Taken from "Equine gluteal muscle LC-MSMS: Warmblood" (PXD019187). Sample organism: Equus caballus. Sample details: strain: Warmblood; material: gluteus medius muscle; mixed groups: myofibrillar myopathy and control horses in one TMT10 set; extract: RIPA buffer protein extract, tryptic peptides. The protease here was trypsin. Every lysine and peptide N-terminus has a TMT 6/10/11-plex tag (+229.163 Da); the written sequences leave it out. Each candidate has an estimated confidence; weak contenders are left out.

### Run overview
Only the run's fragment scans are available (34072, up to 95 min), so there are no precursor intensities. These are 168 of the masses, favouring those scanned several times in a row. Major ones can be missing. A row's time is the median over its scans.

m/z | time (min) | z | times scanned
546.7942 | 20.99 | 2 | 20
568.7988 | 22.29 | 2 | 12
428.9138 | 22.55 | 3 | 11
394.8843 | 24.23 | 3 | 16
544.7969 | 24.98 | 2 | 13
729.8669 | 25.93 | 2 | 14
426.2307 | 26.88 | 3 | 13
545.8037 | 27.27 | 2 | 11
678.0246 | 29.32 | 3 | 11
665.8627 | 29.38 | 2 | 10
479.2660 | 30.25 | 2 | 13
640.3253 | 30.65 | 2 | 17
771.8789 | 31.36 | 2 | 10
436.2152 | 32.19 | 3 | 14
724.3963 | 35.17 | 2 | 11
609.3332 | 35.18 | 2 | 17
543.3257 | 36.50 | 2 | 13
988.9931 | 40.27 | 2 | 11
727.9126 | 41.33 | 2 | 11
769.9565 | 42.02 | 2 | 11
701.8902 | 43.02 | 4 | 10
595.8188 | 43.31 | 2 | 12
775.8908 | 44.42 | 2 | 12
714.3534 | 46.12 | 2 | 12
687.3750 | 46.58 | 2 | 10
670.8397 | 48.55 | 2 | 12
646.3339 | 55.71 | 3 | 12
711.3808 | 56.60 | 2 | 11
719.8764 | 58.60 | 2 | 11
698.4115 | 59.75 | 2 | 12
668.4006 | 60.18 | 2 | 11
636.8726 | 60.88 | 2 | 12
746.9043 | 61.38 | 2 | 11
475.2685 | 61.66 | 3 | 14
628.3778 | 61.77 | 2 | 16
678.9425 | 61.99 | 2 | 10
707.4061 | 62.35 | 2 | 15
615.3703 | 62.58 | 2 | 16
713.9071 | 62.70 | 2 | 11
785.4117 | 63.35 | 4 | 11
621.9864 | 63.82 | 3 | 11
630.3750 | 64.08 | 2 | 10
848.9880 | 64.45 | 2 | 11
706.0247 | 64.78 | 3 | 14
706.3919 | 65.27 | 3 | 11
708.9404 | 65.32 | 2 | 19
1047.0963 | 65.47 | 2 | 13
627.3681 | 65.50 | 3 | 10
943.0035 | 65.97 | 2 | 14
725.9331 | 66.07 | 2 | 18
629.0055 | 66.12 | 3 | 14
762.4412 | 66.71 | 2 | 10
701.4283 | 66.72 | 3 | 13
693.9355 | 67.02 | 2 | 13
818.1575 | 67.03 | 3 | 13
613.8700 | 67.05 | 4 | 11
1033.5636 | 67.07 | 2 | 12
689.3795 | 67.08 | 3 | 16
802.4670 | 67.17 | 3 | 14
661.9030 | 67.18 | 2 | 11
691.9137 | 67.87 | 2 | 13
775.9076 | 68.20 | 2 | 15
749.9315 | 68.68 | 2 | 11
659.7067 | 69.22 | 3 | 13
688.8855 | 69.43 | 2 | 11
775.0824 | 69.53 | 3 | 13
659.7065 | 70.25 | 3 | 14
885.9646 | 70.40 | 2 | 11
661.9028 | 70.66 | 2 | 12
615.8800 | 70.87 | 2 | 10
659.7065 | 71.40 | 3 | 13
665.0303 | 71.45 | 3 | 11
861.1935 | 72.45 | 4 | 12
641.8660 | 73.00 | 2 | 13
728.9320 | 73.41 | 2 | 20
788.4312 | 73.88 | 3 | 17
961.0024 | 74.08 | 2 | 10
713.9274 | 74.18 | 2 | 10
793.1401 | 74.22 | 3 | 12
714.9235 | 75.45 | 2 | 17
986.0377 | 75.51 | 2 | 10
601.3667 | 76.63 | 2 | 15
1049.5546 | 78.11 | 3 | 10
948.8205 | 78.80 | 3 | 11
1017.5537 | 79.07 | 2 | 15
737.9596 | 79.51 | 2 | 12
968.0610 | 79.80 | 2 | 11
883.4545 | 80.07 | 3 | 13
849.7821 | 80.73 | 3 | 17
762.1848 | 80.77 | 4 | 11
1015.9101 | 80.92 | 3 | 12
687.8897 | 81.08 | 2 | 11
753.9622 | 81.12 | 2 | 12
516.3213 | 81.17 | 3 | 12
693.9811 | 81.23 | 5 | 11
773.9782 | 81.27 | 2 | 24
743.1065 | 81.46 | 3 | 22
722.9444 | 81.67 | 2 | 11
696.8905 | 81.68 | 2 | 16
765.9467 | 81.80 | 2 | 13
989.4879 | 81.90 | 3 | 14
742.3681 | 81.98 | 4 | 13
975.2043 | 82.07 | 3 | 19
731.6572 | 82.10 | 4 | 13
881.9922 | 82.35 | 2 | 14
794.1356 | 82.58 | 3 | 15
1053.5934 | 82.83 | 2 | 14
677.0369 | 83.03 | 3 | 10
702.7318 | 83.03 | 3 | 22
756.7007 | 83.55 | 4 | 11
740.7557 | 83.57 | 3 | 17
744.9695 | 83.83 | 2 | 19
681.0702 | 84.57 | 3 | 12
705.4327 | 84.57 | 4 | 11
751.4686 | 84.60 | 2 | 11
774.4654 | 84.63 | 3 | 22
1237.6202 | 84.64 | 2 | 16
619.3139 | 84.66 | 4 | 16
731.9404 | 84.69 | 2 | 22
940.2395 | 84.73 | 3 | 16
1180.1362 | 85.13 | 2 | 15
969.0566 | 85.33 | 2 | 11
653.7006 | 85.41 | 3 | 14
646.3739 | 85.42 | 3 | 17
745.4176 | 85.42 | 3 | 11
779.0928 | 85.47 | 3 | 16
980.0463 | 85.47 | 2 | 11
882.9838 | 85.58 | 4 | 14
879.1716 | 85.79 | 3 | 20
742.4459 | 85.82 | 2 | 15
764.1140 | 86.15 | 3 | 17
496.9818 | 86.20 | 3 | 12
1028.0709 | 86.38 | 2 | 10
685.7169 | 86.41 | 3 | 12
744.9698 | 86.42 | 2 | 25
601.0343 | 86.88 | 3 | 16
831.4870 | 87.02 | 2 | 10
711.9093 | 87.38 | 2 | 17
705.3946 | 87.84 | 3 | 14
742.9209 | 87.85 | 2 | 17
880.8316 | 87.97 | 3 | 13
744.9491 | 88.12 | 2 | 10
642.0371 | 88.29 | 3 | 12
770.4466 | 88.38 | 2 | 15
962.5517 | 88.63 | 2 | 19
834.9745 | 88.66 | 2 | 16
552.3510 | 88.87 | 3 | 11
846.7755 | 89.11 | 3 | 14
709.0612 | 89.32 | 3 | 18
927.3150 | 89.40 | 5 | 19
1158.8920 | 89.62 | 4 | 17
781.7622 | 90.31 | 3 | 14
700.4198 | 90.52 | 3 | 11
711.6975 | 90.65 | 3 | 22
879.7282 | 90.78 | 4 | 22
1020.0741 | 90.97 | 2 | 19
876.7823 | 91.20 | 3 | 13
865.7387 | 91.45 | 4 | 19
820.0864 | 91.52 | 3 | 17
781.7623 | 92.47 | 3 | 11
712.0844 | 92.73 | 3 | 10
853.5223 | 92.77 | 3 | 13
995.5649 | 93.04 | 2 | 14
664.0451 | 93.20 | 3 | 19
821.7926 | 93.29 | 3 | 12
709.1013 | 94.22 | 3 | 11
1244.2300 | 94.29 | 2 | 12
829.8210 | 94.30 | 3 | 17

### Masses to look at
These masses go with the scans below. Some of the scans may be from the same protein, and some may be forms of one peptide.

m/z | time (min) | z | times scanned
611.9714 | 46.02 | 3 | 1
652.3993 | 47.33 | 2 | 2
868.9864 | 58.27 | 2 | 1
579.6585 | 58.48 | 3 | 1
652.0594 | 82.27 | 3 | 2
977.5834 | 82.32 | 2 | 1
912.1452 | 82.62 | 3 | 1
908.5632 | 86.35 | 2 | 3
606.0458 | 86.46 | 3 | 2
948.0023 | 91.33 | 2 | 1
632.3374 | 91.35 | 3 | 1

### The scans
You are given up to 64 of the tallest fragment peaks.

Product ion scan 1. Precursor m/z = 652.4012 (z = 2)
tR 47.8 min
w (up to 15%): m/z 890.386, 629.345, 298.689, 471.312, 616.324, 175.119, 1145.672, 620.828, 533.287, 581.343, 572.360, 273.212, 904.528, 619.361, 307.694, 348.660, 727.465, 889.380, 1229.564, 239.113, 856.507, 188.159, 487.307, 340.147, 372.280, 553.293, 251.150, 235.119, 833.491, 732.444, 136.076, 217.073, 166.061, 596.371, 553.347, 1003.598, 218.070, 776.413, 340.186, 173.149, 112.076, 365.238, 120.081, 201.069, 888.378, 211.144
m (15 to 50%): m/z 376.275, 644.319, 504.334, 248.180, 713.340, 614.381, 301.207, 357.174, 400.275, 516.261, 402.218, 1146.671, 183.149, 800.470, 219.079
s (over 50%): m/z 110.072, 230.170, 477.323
Assignment: AVATLDGAK
Probability correct: 0.99
Ions assigned: 376.275 -> y1 +K, 504.334 -> y3 +GA, 619.361 -> y4 +D, 732.444 -> y5 +L, 833.491 -> y6 +T, 904.528 -> y7 +A, 1003.598 -> y8 +V, 301.207 -> b1 +A, 400.275 -> b2 +V, 471.312 -> b3 +A, 572.360 -> b4 +T, 800.470 -> b6 +LD, 487.307 -> y3-NH3, 273.212 -> a1, 372.280 -> a2, 357.174 -> LDGA internal, 230.170 -> cleaved tag

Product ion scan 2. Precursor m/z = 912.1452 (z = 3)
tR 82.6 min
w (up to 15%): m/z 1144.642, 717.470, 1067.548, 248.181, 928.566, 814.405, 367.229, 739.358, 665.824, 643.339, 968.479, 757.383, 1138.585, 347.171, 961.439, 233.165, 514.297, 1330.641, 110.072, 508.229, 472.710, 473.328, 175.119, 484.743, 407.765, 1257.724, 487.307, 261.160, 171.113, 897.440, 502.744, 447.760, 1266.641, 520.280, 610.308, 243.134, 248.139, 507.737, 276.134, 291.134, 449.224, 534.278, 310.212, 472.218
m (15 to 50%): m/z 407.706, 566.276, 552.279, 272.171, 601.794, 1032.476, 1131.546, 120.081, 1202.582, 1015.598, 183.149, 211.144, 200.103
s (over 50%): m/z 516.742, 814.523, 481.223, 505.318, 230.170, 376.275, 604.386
Assignment: HFENGM[+15.9949]AVAQFLESNPLVEK
Probability correct: 0.99
Ions assigned: 376.275 -> y1 +K, 505.318 -> y2 +E, 604.386 -> y3 +V, 717.470 -> y4 +L, 814.523 -> y5 +P, 407.765 -> y5++, 928.566 -> y6 +N, 1015.598 -> y7 +S, 1144.642 -> y8 +E, 1257.724 -> y9 +L, 367.229 -> b1 +H, 514.297 -> b2 +F, 643.339 -> b3 +E, 757.383 -> b4 +N, 814.405 -> b5 +G, 407.706 -> b5++, 961.439 -> b6 +M[+15.9949], 481.223 -> b6++, 1032.476 -> b7 +A, 516.742 -> b7++, 1131.546 -> b8 +V, 566.276 -> b8++, 1202.582 -> b9 +A, 601.794 -> b9++, 1330.641 -> b10 +Q, 665.824 -> b10++, 739.358 -> b11++ +F, 487.307 -> y2-H2O, 897.440 -> b6-CH4SO, 472.218 -> b6-H2O++, 472.710 -> b6-NH3++, 968.479 -> b7-CH4SO, 507.737 -> b7-H2O++, 508.229 -> b7-NH3++, 1067.548 -> b8-CH4SO, 1138.585 -> b9-CH4SO, 1266.641 -> b10-CH4SO, 171.113 -> AV internal, 183.149 -> PL-CO internal, 200.103 -> AQ internal, 211.144 -> PL internal, 233.165 -> FL-CO internal, 243.134 -> LE internal, 248.139 -> QF-CO internal, 261.160 -> FL internal, 276.134 -> QF internal, 310.212 -> PLV internal, 347.171 -> AQF internal, 110.072 -> imm. H, 120.081 -> imm. F, 230.170 -> cleaved tag

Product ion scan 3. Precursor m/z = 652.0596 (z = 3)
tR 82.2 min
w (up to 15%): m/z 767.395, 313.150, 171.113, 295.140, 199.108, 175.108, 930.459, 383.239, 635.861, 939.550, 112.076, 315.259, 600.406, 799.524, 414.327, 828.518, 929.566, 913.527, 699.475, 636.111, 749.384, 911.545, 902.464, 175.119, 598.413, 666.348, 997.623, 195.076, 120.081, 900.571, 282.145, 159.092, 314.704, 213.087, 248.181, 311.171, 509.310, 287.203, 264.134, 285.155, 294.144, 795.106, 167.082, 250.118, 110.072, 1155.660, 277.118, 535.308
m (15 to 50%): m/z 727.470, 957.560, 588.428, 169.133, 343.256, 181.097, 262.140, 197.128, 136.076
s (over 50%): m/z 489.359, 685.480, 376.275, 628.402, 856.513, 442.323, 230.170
Assignment: LVWVETPTNPVLK
Probability correct: 0.99
Ions assigned: 376.275 -> y1 +K, 489.359 -> y2 +L, 588.428 -> y3 +V, 685.480 -> y4 +P, 799.524 -> y5 +N, 900.571 -> y6 +T, 997.623 -> y7 +P, 343.256 -> b1 +L, 442.323 -> b2 +V, 628.402 -> b3 +W, 727.470 -> b4 +V, 856.513 -> b5 +E, 957.560 -> b6 +T, 1155.660 -> b8 +PT, 939.550 -> b6-H2O, 315.259 -> a1, 414.327 -> a2, 600.406 -> a3, 699.475 -> a4, 828.518 -> a5, 929.566 -> a6, 169.133 -> PV-CO internal, 171.113 -> TP-CO internal, 181.097 -> TP-H2O internal, 197.128 -> PV internal, 199.108 -> TP internal, 295.140 -> PTN-H2O internal, 311.171 -> NPV internal, 313.150 -> PTN internal, 159.092 -> imm. W, 230.170 -> cleaved tag

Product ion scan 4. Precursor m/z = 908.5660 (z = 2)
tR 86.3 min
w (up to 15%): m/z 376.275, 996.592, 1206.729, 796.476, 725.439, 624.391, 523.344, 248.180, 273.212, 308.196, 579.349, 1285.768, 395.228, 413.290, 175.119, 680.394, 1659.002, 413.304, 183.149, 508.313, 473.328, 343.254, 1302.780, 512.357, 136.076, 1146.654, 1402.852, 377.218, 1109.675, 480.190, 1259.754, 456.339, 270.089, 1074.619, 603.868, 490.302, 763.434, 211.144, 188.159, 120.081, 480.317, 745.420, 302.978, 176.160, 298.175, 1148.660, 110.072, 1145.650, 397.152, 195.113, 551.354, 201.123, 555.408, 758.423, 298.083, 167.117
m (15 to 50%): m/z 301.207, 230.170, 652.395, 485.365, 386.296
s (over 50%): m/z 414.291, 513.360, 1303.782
Assignment: ALVPPISLATTFK
Probability correct: 0.99
Ions assigned: 376.275 -> y1 +K, 523.344 -> y2 +F, 624.391 -> y3 +T, 725.439 -> y4 +T, 796.476 -> y5 +A, 996.592 -> y7 +SL, 1109.675 -> y8 +I, 1206.729 -> y9 +P, 603.868 -> y9++, 1303.782 -> y10 +P, 652.395 -> y10++, 1402.852 -> y11 +V, 301.207 -> b1 +A, 414.291 -> b2 +L, 513.360 -> b3 +V, 1285.768 -> y10-H2O, 273.212 -> a1, 386.296 -> a2, 485.365 -> a3, 167.117 -> PP-CO internal, 183.149 -> PI-CO internal, 195.113 -> PP internal, 201.123 -> IS internal, 211.144 -> PI internal, 298.175 -> PIS internal, 308.196 -> PPI internal, 395.228 -> PPIS internal, 508.313 -> PPISL internal, 579.349 -> PPISLA internal, 120.081 -> imm. F, 230.170 -> cleaved tag

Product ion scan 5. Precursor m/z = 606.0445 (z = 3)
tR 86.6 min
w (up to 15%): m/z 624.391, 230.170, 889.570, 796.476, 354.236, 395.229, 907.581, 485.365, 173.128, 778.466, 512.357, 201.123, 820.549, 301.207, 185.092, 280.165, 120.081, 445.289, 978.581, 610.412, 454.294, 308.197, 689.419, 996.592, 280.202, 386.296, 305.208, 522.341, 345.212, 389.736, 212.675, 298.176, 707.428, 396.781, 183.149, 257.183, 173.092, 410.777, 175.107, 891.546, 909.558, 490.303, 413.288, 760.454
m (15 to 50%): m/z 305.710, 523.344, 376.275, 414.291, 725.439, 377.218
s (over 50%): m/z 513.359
Same neutral mass as scan 4, at another charge and at about the same time. Recurring here: scan 4's b2, b3, y1, y2, y3, y4, y5 and y7.
Assignment: ALVPPISLATTFK
Probability correct: 0.99
Ions assigned: 376.275 -> y1 +K, 523.344 -> y2 +F, 624.391 -> y3 +T, 725.439 -> y4 +T, 796.476 -> y5 +A, 909.558 -> y6 +L, 996.592 -> y7 +S, 301.207 -> b1 +A, 414.291 -> b2 +L, 513.359 -> b3 +V, 610.412 -> b4 +P, 820.549 -> b6 +PI, 907.581 -> b7 +S, 707.428 -> y4-H2O, 778.466 -> y5-H2O, 389.736 -> y5-H2O++, 891.546 -> y6-H2O, 978.581 -> y7-H2O, 889.570 -> b7-H2O, 386.296 -> a2, 485.365 -> a3, 173.092 -> AT internal, 173.128 -> IS-CO internal, 201.123 -> IS internal, 280.165 -> PIS-H2O internal, 298.176 -> PIS internal, 308.197 -> PPI internal, 395.229 -> PPIS internal, 120.081 -> imm. F, 230.170 -> cleaved tag

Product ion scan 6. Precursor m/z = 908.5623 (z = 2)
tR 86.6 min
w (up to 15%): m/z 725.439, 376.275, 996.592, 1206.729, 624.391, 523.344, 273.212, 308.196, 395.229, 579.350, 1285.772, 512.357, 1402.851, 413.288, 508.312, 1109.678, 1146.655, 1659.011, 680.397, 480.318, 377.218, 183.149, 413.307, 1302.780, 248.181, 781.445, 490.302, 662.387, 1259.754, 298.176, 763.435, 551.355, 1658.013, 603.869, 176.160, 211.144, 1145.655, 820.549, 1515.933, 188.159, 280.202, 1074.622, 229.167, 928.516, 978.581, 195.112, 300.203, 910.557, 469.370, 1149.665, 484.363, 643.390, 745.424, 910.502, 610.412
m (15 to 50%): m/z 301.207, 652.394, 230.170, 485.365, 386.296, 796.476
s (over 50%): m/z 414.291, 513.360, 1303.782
The same neutral mass as scan 5, in a different charge state and at about the same time. Shared peaks include that scan's b4, b6, y1, y2, y3, y4, y5 and y7.
Assignment: ALVPPISLATTFK
Probability correct: 0.99
Ions assigned: 376.275 -> y1 +K, 523.344 -> y2 +F, 624.391 -> y3 +T, 725.439 -> y4 +T, 796.476 -> y5 +A, 996.592 -> y7 +SL, 1109.678 -> y8 +I, 1206.729 -> y9 +P, 603.869 -> y9++, 1303.782 -> y10 +P, 652.394 -> y10++, 1402.851 -> y11 +V, 1515.933 -> y12 +L, 301.207 -> b1 +A, 414.291 -> b2 +L, 513.360 -> b3 +V, 610.412 -> b4 +P, 820.549 -> b6 +PI, 978.581 -> y7-H2O, 1285.772 -> y10-H2O, 643.390 -> y10-H2O++, 273.212 -> a1, 386.296 -> a2, 485.365 -> a3, 183.149 -> PI-CO internal, 195.112 -> PP internal, 211.144 -> PI internal, 298.176 -> PIS internal, 308.196 -> PPI internal, 395.229 -> PPIS internal, 508.312 -> PPISL internal, 579.350 -> PPISLA internal, 230.170 -> cleaved tag

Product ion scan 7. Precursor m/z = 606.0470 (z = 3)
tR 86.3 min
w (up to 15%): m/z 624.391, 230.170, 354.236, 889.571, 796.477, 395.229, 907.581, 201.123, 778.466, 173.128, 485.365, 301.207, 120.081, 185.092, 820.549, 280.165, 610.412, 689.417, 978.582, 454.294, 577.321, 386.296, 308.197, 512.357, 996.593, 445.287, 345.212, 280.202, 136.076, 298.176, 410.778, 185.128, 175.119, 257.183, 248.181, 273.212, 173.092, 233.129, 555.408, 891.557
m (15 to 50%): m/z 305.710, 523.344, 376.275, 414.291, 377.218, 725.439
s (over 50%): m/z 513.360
Same neutral mass as scan 4, in a different charge state and at about the same time. Recurring here: scan 4's b2, b3, y1, y2, y3, y4, y5 and y7.
Assignment: ALVPPISLATTFK
Probability correct: 0.99
Ions assigned: 376.275 -> y1 +K, 523.344 -> y2 +F, 624.391 -> y3 +T, 725.439 -> y4 +T, 796.477 -> y5 +A, 996.593 -> y7 +SL, 301.207 -> b1 +A, 414.291 -> b2 +L, 513.360 -> b3 +V, 610.412 -> b4 +P, 820.549 -> b6 +PI, 907.581 -> b7 +S, 778.466 -> y5-H2O, 891.557 -> y6-H2O, 978.582 -> y7-H2O, 889.571 -> b7-H2O, 273.212 -> a1, 386.296 -> a2, 485.365 -> a3, 173.092 -> AT internal, 173.128 -> IS-CO internal, 185.128 -> LA internal, 201.123 -> IS internal, 280.165 -> PIS-H2O internal, 298.176 -> PIS internal, 308.197 -> PPI internal, 395.229 -> PPIS internal, 120.081 -> imm. F, 230.170 -> cleaved tag

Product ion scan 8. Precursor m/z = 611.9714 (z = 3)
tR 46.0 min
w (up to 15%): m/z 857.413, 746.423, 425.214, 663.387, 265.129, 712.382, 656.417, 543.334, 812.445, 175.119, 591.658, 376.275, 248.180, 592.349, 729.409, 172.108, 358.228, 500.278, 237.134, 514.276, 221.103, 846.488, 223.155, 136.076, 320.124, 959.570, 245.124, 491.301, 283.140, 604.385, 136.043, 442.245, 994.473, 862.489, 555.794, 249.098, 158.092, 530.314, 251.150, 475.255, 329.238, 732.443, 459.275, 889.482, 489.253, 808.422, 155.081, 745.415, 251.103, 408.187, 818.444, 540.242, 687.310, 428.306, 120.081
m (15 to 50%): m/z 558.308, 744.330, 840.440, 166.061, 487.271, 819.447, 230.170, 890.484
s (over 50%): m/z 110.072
Assignment: QEAPGQHLGFDYSR
Probability correct: 0.99
Ions assigned: 175.119 -> y1 +R, 425.214 -> y3 +YS, 540.242 -> y4 +D, 687.310 -> y5 +F, 744.330 -> y6 +G, 857.413 -> y7 +L, 994.473 -> y8 +H, 358.228 -> b1 +Q, 487.271 -> b2 +E, 558.308 -> b3 +A, 712.382 -> b5 +PG, 840.440 -> b6 +Q, 489.253 -> b7++ +H, 158.092 -> y1-NH3, 245.124 -> y2-NH3, 408.187 -> y3-NH3, 459.275 -> a2, 530.314 -> a3, 812.445 -> a6, 155.081 -> PG internal, 223.155 -> HL-CO internal, 251.103 -> YS internal, 251.150 -> HL internal, 283.140 -> PGQ internal, 320.124 -> GFD internal, 110.072 -> imm. H, 120.081 -> imm. F, 136.076 -> imm. Y, 230.170 -> cleaved tag

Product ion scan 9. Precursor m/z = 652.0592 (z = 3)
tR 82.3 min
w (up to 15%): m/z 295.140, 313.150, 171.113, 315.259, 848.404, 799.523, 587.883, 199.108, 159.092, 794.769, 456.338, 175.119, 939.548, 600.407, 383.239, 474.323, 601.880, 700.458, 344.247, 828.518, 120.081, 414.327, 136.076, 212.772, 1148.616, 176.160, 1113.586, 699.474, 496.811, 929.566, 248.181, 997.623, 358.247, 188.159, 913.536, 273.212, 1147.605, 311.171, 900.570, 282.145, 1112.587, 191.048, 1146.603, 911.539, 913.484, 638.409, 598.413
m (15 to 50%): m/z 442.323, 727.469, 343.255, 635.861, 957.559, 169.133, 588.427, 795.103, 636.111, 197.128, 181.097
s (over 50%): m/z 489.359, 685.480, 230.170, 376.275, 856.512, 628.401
Same precursor as scan 3 and at about the same time. The peaks in common include scan 3's b6, y1, y2, y3, y4, y5, y6 and y7.
Assignment: LVWVETPTNPVLK
Probability correct: 0.99
Ions assigned: 376.275 -> y1 +K, 489.359 -> y2 +L, 588.427 -> y3 +V, 685.480 -> y4 +P, 799.523 -> y5 +N, 900.570 -> y6 +T, 997.623 -> y7 +P, 343.255 -> b1 +L, 442.323 -> b2 +V, 628.401 -> b3 +W, 727.469 -> b4 +V, 856.512 -> b5 +E, 957.559 -> b6 +T, 939.548 -> b6-H2O, 315.259 -> a1, 414.327 -> a2, 600.407 -> a3, 699.474 -> a4, 828.518 -> a5, 929.566 -> a6, 169.133 -> PV-CO internal, 171.113 -> TP-CO internal, 181.097 -> TP-H2O internal, 197.128 -> PV internal, 199.108 -> TP internal, 295.140 -> PTN-H2O internal, 311.171 -> NPV internal, 313.150 -> PTN internal, 159.092 -> imm. W, 230.170 -> cleaved tag

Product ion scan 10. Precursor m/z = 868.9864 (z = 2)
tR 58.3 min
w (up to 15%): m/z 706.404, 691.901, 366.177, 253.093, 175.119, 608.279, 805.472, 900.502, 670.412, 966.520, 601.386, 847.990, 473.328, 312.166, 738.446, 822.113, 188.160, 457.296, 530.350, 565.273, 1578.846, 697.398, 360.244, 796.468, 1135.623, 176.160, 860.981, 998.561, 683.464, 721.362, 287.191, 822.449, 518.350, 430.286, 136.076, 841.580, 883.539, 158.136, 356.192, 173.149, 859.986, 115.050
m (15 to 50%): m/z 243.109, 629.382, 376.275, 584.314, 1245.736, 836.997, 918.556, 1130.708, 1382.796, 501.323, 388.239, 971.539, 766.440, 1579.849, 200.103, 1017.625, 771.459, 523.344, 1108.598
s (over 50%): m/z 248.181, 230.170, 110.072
Assignment: GTLQHAETFFK
Probability correct: 0.99
Ions assigned: 376.275 -> y1 +K, 523.344 -> y2 +F, 670.412 -> y3 +F, 771.459 -> y4 +T, 900.502 -> y5 +E, 971.539 -> y6 +A, 1108.598 -> y7 +H, 287.191 -> b1 +G, 388.239 -> b2 +T, 501.323 -> b3 +L, 629.382 -> b4 +Q, 766.440 -> b5 +H, 966.520 -> b7 +AE, 360.244 -> a2, 473.328 -> a3, 601.386 -> a4, 738.446 -> a5, 859.986 -> parent-H2O++, 110.072 -> imm. H, 230.170 -> cleaved tag

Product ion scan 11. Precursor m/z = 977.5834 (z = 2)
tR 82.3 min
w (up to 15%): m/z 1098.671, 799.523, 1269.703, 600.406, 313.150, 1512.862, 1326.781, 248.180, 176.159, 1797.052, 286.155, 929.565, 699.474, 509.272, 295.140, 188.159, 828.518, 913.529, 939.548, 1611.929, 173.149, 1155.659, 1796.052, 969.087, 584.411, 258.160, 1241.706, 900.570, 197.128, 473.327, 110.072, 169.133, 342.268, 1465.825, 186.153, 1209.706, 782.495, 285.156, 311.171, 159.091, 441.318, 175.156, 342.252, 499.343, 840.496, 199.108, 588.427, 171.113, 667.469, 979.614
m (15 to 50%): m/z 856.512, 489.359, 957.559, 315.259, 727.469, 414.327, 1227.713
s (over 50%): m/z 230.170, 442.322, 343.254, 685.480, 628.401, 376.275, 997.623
Same neutral mass as scan 9, at another charge and at about the same time. Shared peaks include that scan's b6, y1, y2, y3, y4, y5, y6 and y7.
Assignment: LVWVETPTNPVLK
Probability correct: 0.99
Ions assigned: 376.275 -> y1 +K, 489.359 -> y2 +L, 588.427 -> y3 +V, 685.480 -> y4 +P, 799.523 -> y5 +N, 900.570 -> y6 +T, 997.623 -> y7 +P, 1098.671 -> y8 +T, 1227.713 -> y9 +E, 1326.781 -> y10 +V, 1512.862 -> y11 +W, 1611.929 -> y12 +V, 343.254 -> b1 +L, 442.322 -> b2 +V, 628.401 -> b3 +W, 727.469 -> b4 +V, 856.512 -> b5 +E, 957.559 -> b6 +T, 1155.659 -> b8 +PT, 1269.703 -> b9 +N, 1465.825 -> b11 +PV, 667.469 -> y4-H2O, 782.495 -> y5-NH3, 979.614 -> y7-H2O, 1209.706 -> y9-H2O, 939.548 -> b6-H2O, 315.259 -> a1, 414.327 -> a2, 600.406 -> a3, 699.474 -> a4, 828.518 -> a5, 929.565 -> a6, 1241.706 -> a9, 969.087 -> parent-NH3++, 169.133 -> PV-CO internal, 171.113 -> TP-CO internal, 197.128 -> PV internal, 199.108 -> TP internal, 258.160 -> VW-CO internal, 286.155 -> VW internal, 295.140 -> PTN-H2O internal, 311.171 -> NPV internal, 313.150 -> PTN internal, 509.272 -> PTNPV internal, 159.091 -> imm. W, 230.170 -> cleaved tag

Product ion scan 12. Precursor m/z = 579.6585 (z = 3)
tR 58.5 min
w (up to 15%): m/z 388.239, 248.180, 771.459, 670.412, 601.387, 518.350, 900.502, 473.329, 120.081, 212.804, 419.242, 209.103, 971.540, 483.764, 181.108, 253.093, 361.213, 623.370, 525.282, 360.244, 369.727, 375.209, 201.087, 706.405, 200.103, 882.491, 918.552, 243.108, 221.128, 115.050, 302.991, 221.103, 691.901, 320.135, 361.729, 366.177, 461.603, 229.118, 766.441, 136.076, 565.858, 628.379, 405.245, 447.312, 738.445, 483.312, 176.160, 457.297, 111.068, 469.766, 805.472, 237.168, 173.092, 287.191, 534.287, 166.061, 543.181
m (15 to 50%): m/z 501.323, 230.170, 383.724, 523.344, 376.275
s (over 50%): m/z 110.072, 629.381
Same neutral mass as scan 10, in a different charge state and at about the same time. Shared peaks include that scan's b4, b5, y1, y2, y3, y4, y5 and y6.
Assignment: GTLQHAETFFK
Probability correct: 0.99
Ions assigned: 376.275 -> y1 +K, 523.344 -> y2 +F, 670.412 -> y3 +F, 771.459 -> y4 +T, 900.502 -> y5 +E, 971.540 -> y6 +A, 287.191 -> b1 +G, 388.239 -> b2 +T, 501.323 -> b3 +L, 629.381 -> b4 +Q, 766.441 -> b5 +H, 383.724 -> b5++, 419.242 -> b6++ +A, 483.764 -> b7++ +E, 534.287 -> b8++ +T, 882.491 -> y5-H2O, 483.312 -> b3-H2O, 375.209 -> b5-NH3++, 525.282 -> b8-H2O++, 360.244 -> a2, 473.329 -> a3, 601.387 -> a4, 738.445 -> a5, 173.092 -> AE-CO internal, 181.108 -> HA-CO internal, 201.087 -> AE internal, 209.103 -> HA internal, 110.072 -> imm. H, 120.081 -> imm. F, 230.170 -> cleaved tag

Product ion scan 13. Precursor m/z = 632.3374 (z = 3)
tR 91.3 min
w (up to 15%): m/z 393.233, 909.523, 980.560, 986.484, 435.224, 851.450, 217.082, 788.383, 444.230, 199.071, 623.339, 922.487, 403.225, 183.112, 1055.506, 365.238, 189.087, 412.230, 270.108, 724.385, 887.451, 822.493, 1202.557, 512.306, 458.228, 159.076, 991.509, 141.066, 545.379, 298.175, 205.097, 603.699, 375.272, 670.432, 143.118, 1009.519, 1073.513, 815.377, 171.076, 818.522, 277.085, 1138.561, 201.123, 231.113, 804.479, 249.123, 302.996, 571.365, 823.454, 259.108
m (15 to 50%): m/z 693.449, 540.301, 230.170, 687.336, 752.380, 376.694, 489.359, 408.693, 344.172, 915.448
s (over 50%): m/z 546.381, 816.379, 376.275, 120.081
Assignment: YFM[+15.9949]EVASEFGLK
Probability correct: 0.99
Ions assigned: 376.275 -> y1 +K, 489.359 -> y2 +L, 546.381 -> y3 +G, 693.449 -> y4 +F, 822.493 -> y5 +E, 909.523 -> y6 +S, 980.560 -> y7 +A, 393.233 -> b1 +Y, 540.301 -> b2 +F, 687.336 -> b3 +M[+15.9949], 816.379 -> b4 +E, 915.448 -> b5 +V, 986.484 -> b6 +A, 1073.513 -> b7 +S, 1202.557 -> b8 +E, 804.479 -> y5-H2O, 623.339 -> b3-CH4SO, 752.380 -> b4-CH4SO, 851.450 -> b5-CH4SO, 922.487 -> b6-CH4SO, 1009.519 -> b7-CH4SO, 1055.506 -> b7-H2O, 1138.561 -> b8-CH4SO, 365.238 -> a1, 512.306 -> a2, 788.383 -> a4, 887.451 -> a5, 141.066 -> AS-H2O internal, 159.076 -> AS internal, 189.087 -> SE-CO internal, 199.071 -> SE-H2O internal, 205.097 -> FG internal, 217.082 -> SE internal, 277.085 -> M[+15.9949]E internal, 120.081 -> imm. F, 230.170 -> cleaved tag

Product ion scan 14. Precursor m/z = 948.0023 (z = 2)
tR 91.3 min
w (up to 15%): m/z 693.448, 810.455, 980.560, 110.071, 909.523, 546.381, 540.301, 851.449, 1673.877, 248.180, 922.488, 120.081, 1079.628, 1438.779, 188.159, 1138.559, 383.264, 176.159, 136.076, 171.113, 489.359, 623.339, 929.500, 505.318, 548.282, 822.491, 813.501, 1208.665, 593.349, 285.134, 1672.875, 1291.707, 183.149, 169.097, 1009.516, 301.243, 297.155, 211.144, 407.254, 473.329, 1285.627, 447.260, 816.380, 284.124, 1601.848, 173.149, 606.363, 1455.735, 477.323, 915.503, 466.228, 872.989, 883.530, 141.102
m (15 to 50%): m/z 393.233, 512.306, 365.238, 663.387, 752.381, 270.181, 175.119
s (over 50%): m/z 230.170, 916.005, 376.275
Same neutral mass as scan 13, at another charge and at about the same time. Recurring here: that scan's b4, y1, y2, y3, y4, y5, y6 and y7.
Assignment: YFM[+15.9949]EVASEFGLK
Probability correct: 0.99
Ions assigned: 376.275 -> y1 +K, 489.359 -> y2 +L, 546.381 -> y3 +G, 693.448 -> y4 +F, 822.491 -> y5 +E, 909.523 -> y6 +S, 980.560 -> y7 +A, 1079.628 -> y8 +V, 1208.665 -> y9 +E, 393.233 -> b1 +Y, 540.301 -> b2 +F, 816.380 -> b4 +M[+15.9949]E, 1291.707 -> y10-CH4SO, 1438.779 -> y11-CH4SO, 623.339 -> b3-CH4SO, 752.381 -> b4-CH4SO, 851.449 -> b5-CH4SO, 922.488 -> b6-CH4SO, 1009.516 -> b7-CH4SO, 1138.559 -> b8-CH4SO, 1285.627 -> b9-CH4SO, 1455.735 -> b11-CH4SO, 365.238 -> a1, 512.306 -> a2, 916.005 -> parent-CH4SO++, 120.081 -> imm. F, 136.076 -> imm. Y, 230.170 -> cleaved tag

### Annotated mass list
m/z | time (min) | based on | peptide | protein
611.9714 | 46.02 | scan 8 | QEAPGQHLGFDYSR | CTH
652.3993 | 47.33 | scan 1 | AVATLDGAK | CTH
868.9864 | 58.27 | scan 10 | GTLQHAETFFK | CTH
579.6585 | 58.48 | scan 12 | GTLQHAETFFK | CTH
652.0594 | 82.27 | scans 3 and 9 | LVWVETPTNPVLK | CTH
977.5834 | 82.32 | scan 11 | LVWVETPTNPVLK | CTH
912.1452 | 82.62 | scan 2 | HFENGM[+15.9949]AVAQFLESNPLVEK | CTH
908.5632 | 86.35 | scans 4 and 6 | ALVPPISLATTFK | CTH
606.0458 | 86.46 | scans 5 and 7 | ALVPPISLATTFK | CTH
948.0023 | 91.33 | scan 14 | YFM[+15.9949]EVASEFGLK | CTH
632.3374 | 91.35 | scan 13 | YFM[+15.9949]EVASEFGLK | CTH

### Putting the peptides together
- Scans 1, 2, 3, 4, 5, 6, 7, 8, 9, 10, 11, 12, 13 and 14: 7 peptides of Cystathionine gamma-lyase (CTH, A0A9L0R180). These scans cover residues 63-89, 101-109, 147-158, 180-192, 296-315 and 347-357 of its 432 residues.